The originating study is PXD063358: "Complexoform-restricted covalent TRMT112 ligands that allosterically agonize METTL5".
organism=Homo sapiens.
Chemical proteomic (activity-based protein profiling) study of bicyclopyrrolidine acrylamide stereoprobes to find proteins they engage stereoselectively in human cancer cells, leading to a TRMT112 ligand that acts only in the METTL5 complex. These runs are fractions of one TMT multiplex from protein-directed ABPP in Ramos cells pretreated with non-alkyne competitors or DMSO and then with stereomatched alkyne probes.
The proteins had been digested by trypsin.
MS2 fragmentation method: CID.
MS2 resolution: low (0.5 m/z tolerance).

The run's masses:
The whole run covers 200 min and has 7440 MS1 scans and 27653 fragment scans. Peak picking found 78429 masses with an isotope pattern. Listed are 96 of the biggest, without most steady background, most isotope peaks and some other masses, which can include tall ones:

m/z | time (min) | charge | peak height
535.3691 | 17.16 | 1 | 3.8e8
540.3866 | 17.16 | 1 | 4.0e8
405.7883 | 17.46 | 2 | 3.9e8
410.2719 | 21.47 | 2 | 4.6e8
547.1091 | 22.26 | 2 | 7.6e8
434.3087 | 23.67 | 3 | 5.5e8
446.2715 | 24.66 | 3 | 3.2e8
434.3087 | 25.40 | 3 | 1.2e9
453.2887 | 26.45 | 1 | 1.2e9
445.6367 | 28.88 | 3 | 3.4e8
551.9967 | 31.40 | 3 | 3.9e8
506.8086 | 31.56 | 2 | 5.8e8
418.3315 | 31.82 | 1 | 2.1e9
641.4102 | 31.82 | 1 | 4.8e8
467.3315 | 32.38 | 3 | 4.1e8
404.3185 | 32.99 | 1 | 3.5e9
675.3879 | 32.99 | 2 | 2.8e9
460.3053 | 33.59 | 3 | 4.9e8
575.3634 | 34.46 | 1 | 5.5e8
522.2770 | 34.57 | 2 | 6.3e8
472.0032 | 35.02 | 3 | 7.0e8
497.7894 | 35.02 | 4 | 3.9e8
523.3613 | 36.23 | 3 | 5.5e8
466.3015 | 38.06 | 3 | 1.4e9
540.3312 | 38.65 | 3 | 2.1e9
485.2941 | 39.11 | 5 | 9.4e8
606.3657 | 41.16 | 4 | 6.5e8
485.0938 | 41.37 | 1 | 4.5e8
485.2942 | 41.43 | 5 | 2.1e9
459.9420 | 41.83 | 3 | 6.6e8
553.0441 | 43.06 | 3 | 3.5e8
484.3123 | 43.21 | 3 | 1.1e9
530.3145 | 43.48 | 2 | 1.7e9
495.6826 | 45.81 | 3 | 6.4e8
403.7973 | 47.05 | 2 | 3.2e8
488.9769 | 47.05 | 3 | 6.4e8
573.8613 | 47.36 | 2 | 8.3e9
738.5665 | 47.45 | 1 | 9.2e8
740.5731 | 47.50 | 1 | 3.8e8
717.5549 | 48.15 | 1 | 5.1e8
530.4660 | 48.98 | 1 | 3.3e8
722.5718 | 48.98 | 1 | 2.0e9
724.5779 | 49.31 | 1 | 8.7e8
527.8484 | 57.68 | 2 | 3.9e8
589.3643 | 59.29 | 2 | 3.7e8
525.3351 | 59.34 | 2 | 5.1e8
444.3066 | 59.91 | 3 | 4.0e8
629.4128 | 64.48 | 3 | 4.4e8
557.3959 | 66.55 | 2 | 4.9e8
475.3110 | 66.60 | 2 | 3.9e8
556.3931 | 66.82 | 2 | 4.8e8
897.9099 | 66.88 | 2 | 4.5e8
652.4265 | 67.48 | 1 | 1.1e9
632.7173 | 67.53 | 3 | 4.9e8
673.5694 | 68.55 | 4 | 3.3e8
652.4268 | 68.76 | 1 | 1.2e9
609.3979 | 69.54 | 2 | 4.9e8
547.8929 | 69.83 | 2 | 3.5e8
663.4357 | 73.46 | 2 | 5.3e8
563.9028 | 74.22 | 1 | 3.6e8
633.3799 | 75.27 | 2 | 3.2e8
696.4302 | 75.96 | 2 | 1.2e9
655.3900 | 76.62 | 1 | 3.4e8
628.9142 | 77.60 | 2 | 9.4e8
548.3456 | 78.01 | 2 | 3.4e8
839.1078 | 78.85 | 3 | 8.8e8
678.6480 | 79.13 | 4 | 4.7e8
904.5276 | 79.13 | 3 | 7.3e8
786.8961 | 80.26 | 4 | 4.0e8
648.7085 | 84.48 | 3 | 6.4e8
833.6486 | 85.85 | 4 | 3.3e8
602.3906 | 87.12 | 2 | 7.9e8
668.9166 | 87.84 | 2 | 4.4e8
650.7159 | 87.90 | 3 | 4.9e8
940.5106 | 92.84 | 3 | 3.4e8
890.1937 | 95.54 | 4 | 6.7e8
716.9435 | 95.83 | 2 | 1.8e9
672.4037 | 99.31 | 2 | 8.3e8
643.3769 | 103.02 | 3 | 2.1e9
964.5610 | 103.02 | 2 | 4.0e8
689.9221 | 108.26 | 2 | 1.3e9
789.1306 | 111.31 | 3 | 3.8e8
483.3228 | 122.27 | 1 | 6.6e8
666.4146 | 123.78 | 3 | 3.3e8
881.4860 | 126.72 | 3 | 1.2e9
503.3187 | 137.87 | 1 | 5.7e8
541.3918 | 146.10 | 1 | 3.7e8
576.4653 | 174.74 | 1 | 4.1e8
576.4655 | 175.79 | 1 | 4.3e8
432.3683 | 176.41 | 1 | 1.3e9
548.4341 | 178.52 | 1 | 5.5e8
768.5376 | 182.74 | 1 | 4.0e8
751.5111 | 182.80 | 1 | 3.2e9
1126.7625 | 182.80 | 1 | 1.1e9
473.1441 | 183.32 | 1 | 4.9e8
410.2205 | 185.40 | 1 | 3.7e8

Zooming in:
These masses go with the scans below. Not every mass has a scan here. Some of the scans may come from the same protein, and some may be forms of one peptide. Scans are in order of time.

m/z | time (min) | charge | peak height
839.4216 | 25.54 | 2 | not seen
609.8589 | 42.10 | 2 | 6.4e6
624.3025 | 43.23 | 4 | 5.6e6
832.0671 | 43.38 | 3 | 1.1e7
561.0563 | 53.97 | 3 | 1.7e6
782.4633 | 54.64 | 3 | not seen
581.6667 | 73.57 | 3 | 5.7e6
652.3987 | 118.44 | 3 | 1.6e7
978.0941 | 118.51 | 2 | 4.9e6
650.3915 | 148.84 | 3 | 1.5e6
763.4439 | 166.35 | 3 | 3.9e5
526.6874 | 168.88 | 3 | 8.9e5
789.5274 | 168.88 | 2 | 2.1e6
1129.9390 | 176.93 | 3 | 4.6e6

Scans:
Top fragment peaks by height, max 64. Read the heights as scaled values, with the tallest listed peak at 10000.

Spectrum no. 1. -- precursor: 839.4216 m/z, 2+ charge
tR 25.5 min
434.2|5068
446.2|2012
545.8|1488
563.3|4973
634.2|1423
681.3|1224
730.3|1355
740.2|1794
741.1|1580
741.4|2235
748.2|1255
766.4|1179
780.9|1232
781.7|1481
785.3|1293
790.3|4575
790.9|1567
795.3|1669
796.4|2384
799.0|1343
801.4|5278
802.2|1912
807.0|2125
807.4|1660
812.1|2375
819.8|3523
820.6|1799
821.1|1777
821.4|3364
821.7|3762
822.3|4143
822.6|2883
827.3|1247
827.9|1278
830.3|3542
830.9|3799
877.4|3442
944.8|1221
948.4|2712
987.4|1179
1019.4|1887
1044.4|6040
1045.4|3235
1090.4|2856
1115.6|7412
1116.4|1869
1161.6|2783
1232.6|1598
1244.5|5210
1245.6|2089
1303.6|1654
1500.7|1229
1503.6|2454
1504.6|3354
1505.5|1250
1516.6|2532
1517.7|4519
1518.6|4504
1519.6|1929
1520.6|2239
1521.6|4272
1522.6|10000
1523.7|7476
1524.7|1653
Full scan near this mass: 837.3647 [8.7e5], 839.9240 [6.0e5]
Ion assignments:
| m/z | ion |
|---|---|
| 434.2 | b1 |
| 446.2 | y4 |
| 563.3 | b2 |
| 634.2 | b3 |
| 730.3 | b5-H2O or y8 |
| 748.2 | b5 |
| 801.4 | y9 |
| 830.9 | parent-H2O++ |
| 877.4 | b6 |
| 948.4 | b7 |
| 987.4 | y11 |
| 1019.4 | b8 |
| 1044.4 | y12 |
| 1045.4 | y12 13C |
| 1090.4 | b9 |
| 1115.6 | y13 |
| 1116.4 | y13 13C |
| 1161.6 | b10 |
| 1232.6 | b11 |
| 1244.5 | y14 |
| 1245.6 | y14 13C |
| 1303.6 | b12 |
| 1503.6 | b14 |
Best hit: (tmtpro)-EEAGGEAAAAAAAER, probability 0.99
Source protein: AT-rich interactive domain-containing protein 1A (ARID1A, O14497)

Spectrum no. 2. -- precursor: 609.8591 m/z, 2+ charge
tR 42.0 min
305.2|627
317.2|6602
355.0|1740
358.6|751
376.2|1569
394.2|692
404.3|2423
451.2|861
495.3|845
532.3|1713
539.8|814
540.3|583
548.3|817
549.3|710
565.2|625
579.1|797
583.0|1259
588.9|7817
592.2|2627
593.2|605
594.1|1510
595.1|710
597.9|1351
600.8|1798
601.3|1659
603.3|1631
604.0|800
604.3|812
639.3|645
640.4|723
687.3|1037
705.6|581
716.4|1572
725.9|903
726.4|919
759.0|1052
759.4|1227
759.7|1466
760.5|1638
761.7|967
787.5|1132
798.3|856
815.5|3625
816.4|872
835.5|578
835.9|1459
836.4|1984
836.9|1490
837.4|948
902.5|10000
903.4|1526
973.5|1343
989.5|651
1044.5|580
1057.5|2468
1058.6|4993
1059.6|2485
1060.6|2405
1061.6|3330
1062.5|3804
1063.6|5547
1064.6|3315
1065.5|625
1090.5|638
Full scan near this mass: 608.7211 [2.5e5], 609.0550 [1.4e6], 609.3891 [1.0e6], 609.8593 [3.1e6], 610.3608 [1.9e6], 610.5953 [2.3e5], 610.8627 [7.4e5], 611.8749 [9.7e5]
Ion assignments:
| m/z | ion |
|---|---|
| 317.2 | y3 |
| 376.2 | a1 |
| 404.3 | b1 or y4 |
| 540.3 | y6-H2O |
| 548.3 | b3 |
| 600.8 | parent-H2O++ |
| 787.5 | a6 |
| 815.5 | y9 |
| 816.4 | y9 13C |
| 902.5 | b7 |
| 903.4 | b7 13C |
| 973.5 | b8 |
| 1044.5 | b9 |
Best hit: (tmtpro)-VSGIGPSAAR, probability 0.90
Source protein: DNA polymerase beta (POLB, P06746)

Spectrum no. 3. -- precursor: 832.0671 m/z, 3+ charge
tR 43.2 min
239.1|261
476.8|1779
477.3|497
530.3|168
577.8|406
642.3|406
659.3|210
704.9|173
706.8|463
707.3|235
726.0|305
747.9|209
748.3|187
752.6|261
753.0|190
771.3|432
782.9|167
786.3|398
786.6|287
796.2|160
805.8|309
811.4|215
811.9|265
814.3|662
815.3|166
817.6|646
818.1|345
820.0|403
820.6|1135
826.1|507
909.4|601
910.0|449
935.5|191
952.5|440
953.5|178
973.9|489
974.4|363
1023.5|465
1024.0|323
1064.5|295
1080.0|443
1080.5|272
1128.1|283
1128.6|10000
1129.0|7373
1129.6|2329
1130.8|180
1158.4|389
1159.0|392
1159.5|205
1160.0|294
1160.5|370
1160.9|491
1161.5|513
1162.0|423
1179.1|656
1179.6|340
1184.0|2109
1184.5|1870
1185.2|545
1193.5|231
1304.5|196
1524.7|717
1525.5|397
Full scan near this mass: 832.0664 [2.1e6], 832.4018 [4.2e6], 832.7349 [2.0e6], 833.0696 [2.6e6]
Ion assignments:
| m/z | ion |
|---|---|
| 239.1 | b2 |
| 476.8 | y5++ |
| 577.8 | y7++ |
| 642.3 | y8++ |
| 706.8 | y9++ |
| 771.3 | y10++ |
| 909.4 | y12++ |
| 952.5 | y5 |
| 973.9 | y13++ |
| 1023.5 | y14++ |
| 1064.5 | b9-H2O |
| 1080.0 | y15++ |
| 1128.6 | y16++ |
| 1179.1 | y17++ |
| 1193.5 | b10-H2O |
Best hit: HTPLVEFEEEESDK(tmtpro)RESE, probability 0.99
Source protein: Methylcrotonoyl-CoA carboxylase subunit alpha, mitochondrial (MCCC1, Q96RQ3)

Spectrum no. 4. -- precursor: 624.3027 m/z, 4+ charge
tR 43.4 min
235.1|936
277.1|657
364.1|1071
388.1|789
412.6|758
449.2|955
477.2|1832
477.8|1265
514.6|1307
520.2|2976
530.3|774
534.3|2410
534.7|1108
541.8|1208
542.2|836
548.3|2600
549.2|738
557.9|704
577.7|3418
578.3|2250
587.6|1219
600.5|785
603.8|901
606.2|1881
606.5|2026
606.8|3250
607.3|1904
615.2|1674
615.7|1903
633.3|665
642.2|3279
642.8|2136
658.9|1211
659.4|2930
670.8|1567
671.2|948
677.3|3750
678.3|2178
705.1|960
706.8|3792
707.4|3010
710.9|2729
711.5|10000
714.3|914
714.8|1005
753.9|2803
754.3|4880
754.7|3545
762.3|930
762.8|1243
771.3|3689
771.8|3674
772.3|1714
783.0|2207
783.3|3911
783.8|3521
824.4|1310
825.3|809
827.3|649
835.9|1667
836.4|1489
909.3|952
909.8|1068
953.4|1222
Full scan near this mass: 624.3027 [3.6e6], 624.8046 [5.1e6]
The same neutral mass as scan 3, at another charge and at about the same time. Shared peaks include scan 3's y7++, y8++, y9++, y10++ and y12++.
Ion assignments:
| m/z | ion |
|---|---|
| 235.1 | y2 |
| 364.1 | y3 |
| 412.6 | b7++ |
| 449.2 | b4 |
| 477.2 | b8++ or y5++ |
| 520.2 | y4 |
| 530.3 | b5-H2O |
| 541.8 | b9++ |
| 548.3 | b5 |
| 549.2 | b5 13C |
| 557.9 | y11+++ |
| 577.7 | y7++ |
| 606.5 | b10++ |
| 642.2 | y8++ |
| 659.4 | b6-H2O or b14+++ |
| 670.8 | b11++ |
| 677.3 | b6 |
| 678.3 | b6 13C |
| 706.8 | y9++ |
| 714.3 | b12++ |
| 754.3 | b16+++ |
| 771.3 | y10++ |
| 783.3 | b17+++ |
| 824.4 | b7 |
| 825.3 | b7 13C |
| 835.9 | y11++ |
| 909.8 | y12++ |
| 953.4 | b8 |
Best hit: HTPLVEFEEEESDK(tmtpro)RESE, probability 0.99
Source protein: Methylcrotonoyl-CoA carboxylase subunit alpha, mitochondrial (MCCC1, Q96RQ3)

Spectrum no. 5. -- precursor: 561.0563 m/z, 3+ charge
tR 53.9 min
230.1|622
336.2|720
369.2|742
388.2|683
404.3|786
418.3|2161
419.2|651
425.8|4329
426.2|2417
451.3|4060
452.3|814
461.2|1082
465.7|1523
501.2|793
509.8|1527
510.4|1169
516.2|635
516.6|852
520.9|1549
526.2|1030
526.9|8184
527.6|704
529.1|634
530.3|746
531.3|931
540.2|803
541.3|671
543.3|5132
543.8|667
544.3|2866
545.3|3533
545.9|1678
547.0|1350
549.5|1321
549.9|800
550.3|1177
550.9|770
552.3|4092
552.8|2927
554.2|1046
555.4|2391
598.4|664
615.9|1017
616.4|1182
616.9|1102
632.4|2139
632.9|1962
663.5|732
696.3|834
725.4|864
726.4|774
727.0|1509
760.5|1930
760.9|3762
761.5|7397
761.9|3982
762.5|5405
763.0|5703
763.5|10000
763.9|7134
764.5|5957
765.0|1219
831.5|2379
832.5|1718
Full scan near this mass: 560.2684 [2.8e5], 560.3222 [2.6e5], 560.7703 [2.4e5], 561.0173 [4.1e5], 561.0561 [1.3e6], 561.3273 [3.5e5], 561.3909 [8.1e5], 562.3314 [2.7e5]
Ion assignments:
| m/z | ion |
|---|---|
| 418.3 | b1 |
| 419.2 | b1 13C |
| 425.8 | b2++ |
| 451.3 | y1 |
| 452.3 | y1 13C |
| 509.8 | b4++ |
| 555.4 | parent-H2O+++ |
| 616.4 | b6++ |
| 632.4 | y6++ |
| 663.5 | y3 |
| 831.5 | y5 |
Best hit: (tmtpro)-IK(tmtpro)PAVIK(tmtpro), probability 0.40; alternatively (tmtpro)-IK(tmtpro)PAVLK(tmtpro), probability 0.40; alternatively another sequence or form, probability 0.20
Source protein: NEDD4-binding protein 2 (N4BP2, Q86UW6) (or a close relative), if the peptide is right

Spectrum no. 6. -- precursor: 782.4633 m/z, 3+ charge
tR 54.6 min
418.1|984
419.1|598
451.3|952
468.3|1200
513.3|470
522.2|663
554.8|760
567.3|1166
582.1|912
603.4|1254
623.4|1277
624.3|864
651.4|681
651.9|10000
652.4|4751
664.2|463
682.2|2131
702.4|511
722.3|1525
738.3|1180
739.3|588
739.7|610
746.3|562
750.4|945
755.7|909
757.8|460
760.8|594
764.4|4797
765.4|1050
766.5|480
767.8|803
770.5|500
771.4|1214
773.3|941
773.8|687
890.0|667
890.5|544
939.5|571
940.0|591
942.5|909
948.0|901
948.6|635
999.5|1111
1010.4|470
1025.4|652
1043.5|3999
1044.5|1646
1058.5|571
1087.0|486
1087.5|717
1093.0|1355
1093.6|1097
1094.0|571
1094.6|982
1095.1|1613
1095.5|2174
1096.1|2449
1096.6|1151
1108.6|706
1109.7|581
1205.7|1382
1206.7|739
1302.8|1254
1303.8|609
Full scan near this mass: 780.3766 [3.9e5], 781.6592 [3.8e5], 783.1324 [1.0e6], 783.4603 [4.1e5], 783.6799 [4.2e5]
Ion assignments:
| m/z | ion |
|---|---|
| 451.3 | y1 |
| 468.3 | b1 |
| 513.3 | b7-H2O++ |
| 522.2 | b7++ |
| 567.3 | b2 |
| 603.4 | y5++ |
| 651.9 | y6++ |
| 702.4 | y7++ |
| 771.4 | b4 |
| 890.0 | y11++ |
| 942.5 | b6 |
| 948.0 | b12++ |
| 1043.5 | b7 |
| 1044.5 | b7 13C |
| 1108.6 | y4 |
| 1109.7 | y4 13C |
| 1205.7 | y5 |
| 1206.7 | y5 13C |
| 1302.8 | y6 |
| 1303.8 | y6 13C |
Best hit: (tmtpro)-YVGFGNTPPPQK(tmtpro)K(tmtpro), probability 0.99
Source protein: ADP-ribosylation factor GTPase-activating protein 1 (ARFGAP1, Q8N6T3)

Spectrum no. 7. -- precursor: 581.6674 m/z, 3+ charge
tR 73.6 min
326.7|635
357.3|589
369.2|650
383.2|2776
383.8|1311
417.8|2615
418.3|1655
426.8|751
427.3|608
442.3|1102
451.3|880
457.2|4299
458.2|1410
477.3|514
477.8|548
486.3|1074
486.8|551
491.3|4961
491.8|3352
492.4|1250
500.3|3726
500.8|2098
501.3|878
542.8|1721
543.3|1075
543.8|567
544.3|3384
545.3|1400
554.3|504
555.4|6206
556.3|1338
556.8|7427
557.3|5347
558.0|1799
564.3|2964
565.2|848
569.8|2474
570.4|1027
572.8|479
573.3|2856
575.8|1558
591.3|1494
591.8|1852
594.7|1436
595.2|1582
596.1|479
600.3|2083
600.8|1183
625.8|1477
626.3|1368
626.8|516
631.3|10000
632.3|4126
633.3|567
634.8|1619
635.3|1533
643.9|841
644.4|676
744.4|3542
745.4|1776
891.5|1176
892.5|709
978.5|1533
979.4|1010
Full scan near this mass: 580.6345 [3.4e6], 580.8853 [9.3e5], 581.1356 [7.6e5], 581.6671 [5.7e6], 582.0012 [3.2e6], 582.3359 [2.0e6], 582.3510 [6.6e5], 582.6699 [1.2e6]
Ion assignments:
| m/z | ion |
|---|---|
| 326.7 | b3++ |
| 383.2 | b4++ |
| 426.8 | b5++ |
| 442.3 | b1 |
| 457.2 | y4 |
| 458.2 | y4 13C |
| 491.3 | b6-H2O++ |
| 500.3 | b6++ |
| 544.3 | y5 |
| 545.3 | y5 13C |
| 555.4 | b2 |
| 556.3 | b2 13C |
| 556.8 | b7++ |
| 575.8 | parent-H2O+++ |
| 591.3 | b8-H2O++ |
| 594.7 | y11++ |
| 600.3 | b8++ |
| 631.3 | y6 |
| 632.3 | y6 13C |
| 643.9 | b9++ |
| 744.4 | y7 |
| 745.4 | y7 13C |
| 891.5 | y8 |
| 892.5 | y8 13C |
| 978.5 | y9 |
| 979.4 | y9 13C |
Best hit: (tmtpro)-HLPLSFLSSPGQR, probability 0.99
Source protein: Sterol regulatory element-binding protein 2 (SREBF2, Q12772)

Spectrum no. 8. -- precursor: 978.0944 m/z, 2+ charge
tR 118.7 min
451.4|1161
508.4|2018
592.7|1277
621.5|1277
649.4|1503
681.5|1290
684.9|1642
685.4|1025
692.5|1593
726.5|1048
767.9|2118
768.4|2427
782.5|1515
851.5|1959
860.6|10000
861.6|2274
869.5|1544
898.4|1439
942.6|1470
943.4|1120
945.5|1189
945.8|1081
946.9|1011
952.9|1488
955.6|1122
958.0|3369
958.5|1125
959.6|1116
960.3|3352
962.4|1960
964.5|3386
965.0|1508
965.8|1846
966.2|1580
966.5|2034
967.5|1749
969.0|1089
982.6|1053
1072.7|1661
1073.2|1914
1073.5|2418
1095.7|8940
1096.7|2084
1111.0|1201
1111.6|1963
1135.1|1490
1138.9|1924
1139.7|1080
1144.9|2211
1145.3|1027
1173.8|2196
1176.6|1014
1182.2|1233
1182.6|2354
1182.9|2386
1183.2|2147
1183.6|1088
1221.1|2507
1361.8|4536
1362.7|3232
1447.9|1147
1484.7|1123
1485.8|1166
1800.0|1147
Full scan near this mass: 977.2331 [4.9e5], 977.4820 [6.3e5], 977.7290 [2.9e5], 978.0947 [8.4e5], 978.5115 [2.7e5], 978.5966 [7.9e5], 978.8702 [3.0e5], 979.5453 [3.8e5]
Ion assignments:
| m/z | ion |
|---|---|
| 451.4 | y1 |
| 508.4 | y2 |
| 621.5 | y3 |
| 692.5 | y4 |
| 782.5 | b4 |
| 851.5 | b5-H2O |
| 860.6 | y6 |
| 861.6 | y6 13C |
| 869.5 | b5 |
| 964.5 | b6-H2O |
| 969.0 | parent-H2O++ |
| 982.6 | b6 |
| 1095.7 | b7 |
| 1096.7 | b7 13C |
| 1173.8 | y9 |
| 1447.9 | b11 |
Best hit: (tmtpro)-YNSLSILPAALGK(tmtpro), probability 0.99
Source protein: Prostamide/prostaglandin F synthase (PRXL2B, Q8TBF2)

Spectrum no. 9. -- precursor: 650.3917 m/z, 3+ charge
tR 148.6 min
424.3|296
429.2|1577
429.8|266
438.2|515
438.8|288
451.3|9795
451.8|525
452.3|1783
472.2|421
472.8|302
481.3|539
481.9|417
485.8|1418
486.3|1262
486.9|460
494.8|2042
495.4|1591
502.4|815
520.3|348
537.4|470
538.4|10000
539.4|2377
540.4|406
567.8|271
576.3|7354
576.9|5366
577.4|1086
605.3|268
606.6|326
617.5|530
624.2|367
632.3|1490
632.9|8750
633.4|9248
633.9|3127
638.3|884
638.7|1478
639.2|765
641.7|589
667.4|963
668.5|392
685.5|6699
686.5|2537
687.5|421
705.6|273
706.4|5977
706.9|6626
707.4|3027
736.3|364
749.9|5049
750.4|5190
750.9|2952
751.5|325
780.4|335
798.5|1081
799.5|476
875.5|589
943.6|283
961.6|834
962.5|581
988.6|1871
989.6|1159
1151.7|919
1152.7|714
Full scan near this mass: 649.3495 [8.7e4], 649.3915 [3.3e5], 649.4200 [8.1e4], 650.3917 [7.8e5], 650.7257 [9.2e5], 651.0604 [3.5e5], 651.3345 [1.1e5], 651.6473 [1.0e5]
Ion assignments:
| m/z | ion |
|---|---|
| 438.2 | b5++ |
| 451.3 | y1 |
| 481.3 | y5++ |
| 485.8 | b6-H2O++ |
| 494.8 | b6++ |
| 520.3 | y2-H2O |
| 538.4 | y2 |
| 539.4 | y2 13C |
| 576.3 | b7++ |
| 632.3 | a3 |
| 633.4 | b8++ |
| 667.4 | y3-H2O |
| 668.5 | y3-H2O 13C |
| 685.5 | y3 |
| 686.5 | y3 13C |
| 706.9 | b9++ |
| 750.4 | b10++ |
| 798.5 | y4 |
| 799.5 | y4 13C |
| 875.5 | b5 |
| 961.6 | y5 |
| 962.5 | y5 13C |
| 988.6 | b6 |
| 989.6 | b6 13C |
| 1151.7 | b7 |
| 1152.7 | b7 13C |
Best hit: (tmtpro)-ILENTIYLFSK(tmtpro), probability 0.99
Source protein: Methylcrotonoyl-CoA carboxylase subunit alpha, mitochondrial (MCCC1, Q96RQ3)

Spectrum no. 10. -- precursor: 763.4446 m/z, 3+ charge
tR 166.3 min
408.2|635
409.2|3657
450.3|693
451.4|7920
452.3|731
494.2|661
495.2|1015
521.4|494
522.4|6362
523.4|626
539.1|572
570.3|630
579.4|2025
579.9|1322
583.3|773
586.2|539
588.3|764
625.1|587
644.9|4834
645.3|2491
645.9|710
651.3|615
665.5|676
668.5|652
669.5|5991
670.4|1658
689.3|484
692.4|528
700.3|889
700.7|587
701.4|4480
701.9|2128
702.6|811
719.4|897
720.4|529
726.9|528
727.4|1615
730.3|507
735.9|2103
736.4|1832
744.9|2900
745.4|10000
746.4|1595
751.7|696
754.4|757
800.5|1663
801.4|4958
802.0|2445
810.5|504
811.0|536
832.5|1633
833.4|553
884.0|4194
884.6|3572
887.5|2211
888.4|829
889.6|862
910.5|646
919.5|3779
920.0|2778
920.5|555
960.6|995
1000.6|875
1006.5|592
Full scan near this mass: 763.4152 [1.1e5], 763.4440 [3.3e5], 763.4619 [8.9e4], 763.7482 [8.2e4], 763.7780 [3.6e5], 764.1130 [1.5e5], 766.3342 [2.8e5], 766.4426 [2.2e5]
Ion assignments:
| m/z | ion |
|---|---|
| 451.4 | y1 |
| 452.3 | y1 13C |
| 522.4 | y2 |
| 523.4 | y2 13C |
| 579.4 | b10-H2O++ |
| 588.3 | b10++ |
| 644.9 | b11++ |
| 669.5 | y3 |
| 670.4 | y3 13C |
| 701.4 | b12++ or b4-H2O |
| 719.4 | b4 |
| 720.4 | b4 13C |
| 735.9 | b13-H2O++ |
| 745.4 | b13++ |
| 800.5 | y4 |
| 801.4 | b14-H2O++ |
| 810.5 | b14++ |
| 832.5 | b5 |
| 833.4 | b5 13C |
| 884.0 | b15++ |
| 887.5 | y5 |
| 888.4 | y5 13C |
| 889.6 | b6 |
| 919.5 | b16++ |
| 960.6 | b7 |
| 1000.6 | y6 |
Best hit: (tmtpro)-SVLDIGAGTGILSMFAK(tmtpro), probability 0.99
Source protein: Protein arginine N-methyltransferase 9 (PRMT9, Q6P2P2)

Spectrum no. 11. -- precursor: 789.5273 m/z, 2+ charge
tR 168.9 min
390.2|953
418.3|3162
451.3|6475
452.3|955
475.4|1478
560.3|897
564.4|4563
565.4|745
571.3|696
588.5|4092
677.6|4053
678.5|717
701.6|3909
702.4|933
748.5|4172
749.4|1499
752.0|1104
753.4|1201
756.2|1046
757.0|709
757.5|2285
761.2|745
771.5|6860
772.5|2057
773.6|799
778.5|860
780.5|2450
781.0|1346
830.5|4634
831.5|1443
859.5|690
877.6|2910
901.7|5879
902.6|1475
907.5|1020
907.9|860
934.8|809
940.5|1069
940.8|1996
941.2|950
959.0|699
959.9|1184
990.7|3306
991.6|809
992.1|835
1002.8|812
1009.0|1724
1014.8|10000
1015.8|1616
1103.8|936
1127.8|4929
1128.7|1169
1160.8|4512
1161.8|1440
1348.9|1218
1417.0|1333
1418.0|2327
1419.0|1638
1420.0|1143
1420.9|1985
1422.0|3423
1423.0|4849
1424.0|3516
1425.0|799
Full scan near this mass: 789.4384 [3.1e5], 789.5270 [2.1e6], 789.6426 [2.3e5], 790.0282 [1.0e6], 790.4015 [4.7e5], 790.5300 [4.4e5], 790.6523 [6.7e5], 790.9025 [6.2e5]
Ion assignments:
| m/z | ion |
|---|---|
| 390.2 | a1 |
| 418.3 | b1 |
| 451.3 | y1 |
| 452.3 | y1 13C |
| 475.4 | b2 |
| 560.3 | a3 |
| 564.4 | y2 |
| 565.4 | y2 13C |
| 571.3 | b3-NH3 |
| 588.5 | b3 |
| 677.6 | y3 |
| 678.5 | y3 13C |
| 701.6 | b4 |
| 702.4 | b4 13C |
| 748.5 | y4 |
| 749.4 | y4 13C |
| 780.5 | parent-H2O++ |
| 830.5 | b5 |
| 831.5 | b5 13C |
| 859.5 | y5-H2O |
| 877.6 | y5 |
| 901.7 | b6 |
| 902.6 | b6 13C |
| 990.7 | y6 |
| 991.6 | y6 13C |
| 1014.8 | b7 |
| 1015.8 | b7 13C |
| 1103.8 | y7 |
| 1127.8 | b8 |
| 1128.7 | b8 13C |
| 1160.8 | y8 |
| 1161.8 | y8 13C |
Best hit: (tmtpro)-LGLLEALLK(tmtpro), probability 0.99
Source protein: THO complex subunit 2 (THOC2, Q8NI27)

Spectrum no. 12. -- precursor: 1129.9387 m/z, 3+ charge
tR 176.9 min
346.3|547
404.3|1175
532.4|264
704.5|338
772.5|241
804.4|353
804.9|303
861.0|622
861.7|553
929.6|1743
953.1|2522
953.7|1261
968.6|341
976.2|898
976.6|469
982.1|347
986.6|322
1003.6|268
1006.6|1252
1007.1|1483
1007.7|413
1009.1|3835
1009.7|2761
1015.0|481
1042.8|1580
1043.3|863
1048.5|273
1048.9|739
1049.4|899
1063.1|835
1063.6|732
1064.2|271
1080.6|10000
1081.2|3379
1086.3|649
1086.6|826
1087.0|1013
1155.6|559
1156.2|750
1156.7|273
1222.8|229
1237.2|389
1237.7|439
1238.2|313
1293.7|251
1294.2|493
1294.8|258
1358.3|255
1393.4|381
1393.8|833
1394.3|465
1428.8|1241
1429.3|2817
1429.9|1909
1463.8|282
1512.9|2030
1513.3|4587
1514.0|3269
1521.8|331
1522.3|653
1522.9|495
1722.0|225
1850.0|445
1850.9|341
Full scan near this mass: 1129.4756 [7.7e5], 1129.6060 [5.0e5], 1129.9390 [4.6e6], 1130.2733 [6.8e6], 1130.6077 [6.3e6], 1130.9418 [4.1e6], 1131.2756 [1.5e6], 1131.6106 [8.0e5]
Ion assignments:
| m/z | ion |
|---|---|
| 346.3 | y3 |
| 404.3 | b1 |
| 532.4 | y5 |
| 861.0 | b14++ |
| 1006.6 | b16++ |
| 1063.1 | b17++ |
| 1155.6 | b19++ |
| 1222.8 | b9 |
| 1237.2 | b20++ |
| 1293.7 | b21++ |
| 1393.4 | b23++ |
| 1428.8 | b24++ |
| 1512.9 | b26-H2O++ |
Best hit: (tmtpro)-VPSM(ox)VSTSLNAEALQYLQGYLQAASVTLL, probability 0.60; alternatively another sequence or form, probability 0.40
Source protein: Exportin-2 (CSE1L, P55060), if the peptide is right

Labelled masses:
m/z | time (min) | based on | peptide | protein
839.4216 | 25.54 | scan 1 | (tmtpro)-EEAGGEAAAAAAAER | ARID1A
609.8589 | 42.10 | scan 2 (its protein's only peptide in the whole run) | (tmtpro)-VSGIGPSAAR | POLB (rests on one peptide)
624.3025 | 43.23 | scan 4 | HTPLVEFEEEESDK(tmtpro)RESE | MCCC1
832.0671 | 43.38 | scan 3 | HTPLVEFEEEESDK(tmtpro)RESE | MCCC1
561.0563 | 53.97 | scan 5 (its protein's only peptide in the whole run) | (tmtpro)-IK(tmtpro)PAVIK(tmtpro) (only a guess) | N4BP2 (or a close relative), if the peptide is right (rests on one peptide)
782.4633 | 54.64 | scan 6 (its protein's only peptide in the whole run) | (tmtpro)-YVGFGNTPPPQK(tmtpro)K(tmtpro) | ARFGAP1 (rests on one peptide)
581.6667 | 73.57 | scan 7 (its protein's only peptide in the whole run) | (tmtpro)-HLPLSFLSSPGQR | SREBF2 (rests on one peptide)
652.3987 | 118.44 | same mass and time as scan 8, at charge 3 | (tmtpro)-YNSLSILPAALGK(tmtpro) | PRXL2B
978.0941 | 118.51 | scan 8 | (tmtpro)-YNSLSILPAALGK(tmtpro) | PRXL2B
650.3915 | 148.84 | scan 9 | (tmtpro)-ILENTIYLFSK(tmtpro) | MCCC1
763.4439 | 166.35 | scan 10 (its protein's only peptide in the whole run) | (tmtpro)-SVLDIGAGTGILSMFAK(tmtpro) | PRMT9 (rests on one peptide)
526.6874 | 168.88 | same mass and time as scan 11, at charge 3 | (tmtpro)-LGLLEALLK(tmtpro) | THOC2
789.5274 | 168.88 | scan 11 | (tmtpro)-LGLLEALLK(tmtpro) | THOC2
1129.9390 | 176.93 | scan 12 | (tmtpro)-VPSM(ox)VSTSLNAEALQYLQGYLQAASVTLL (uncertain) | CSE1L, if the peptide is right

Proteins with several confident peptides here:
- Scans 3, 4 and 9: 2 peptides of Methylcrotonoyl-CoA carboxylase subunit alpha, mitochondrial (MCCC1, Q96RQ3). These scans cover residues 613-623 and 708-725 of its 725 residues.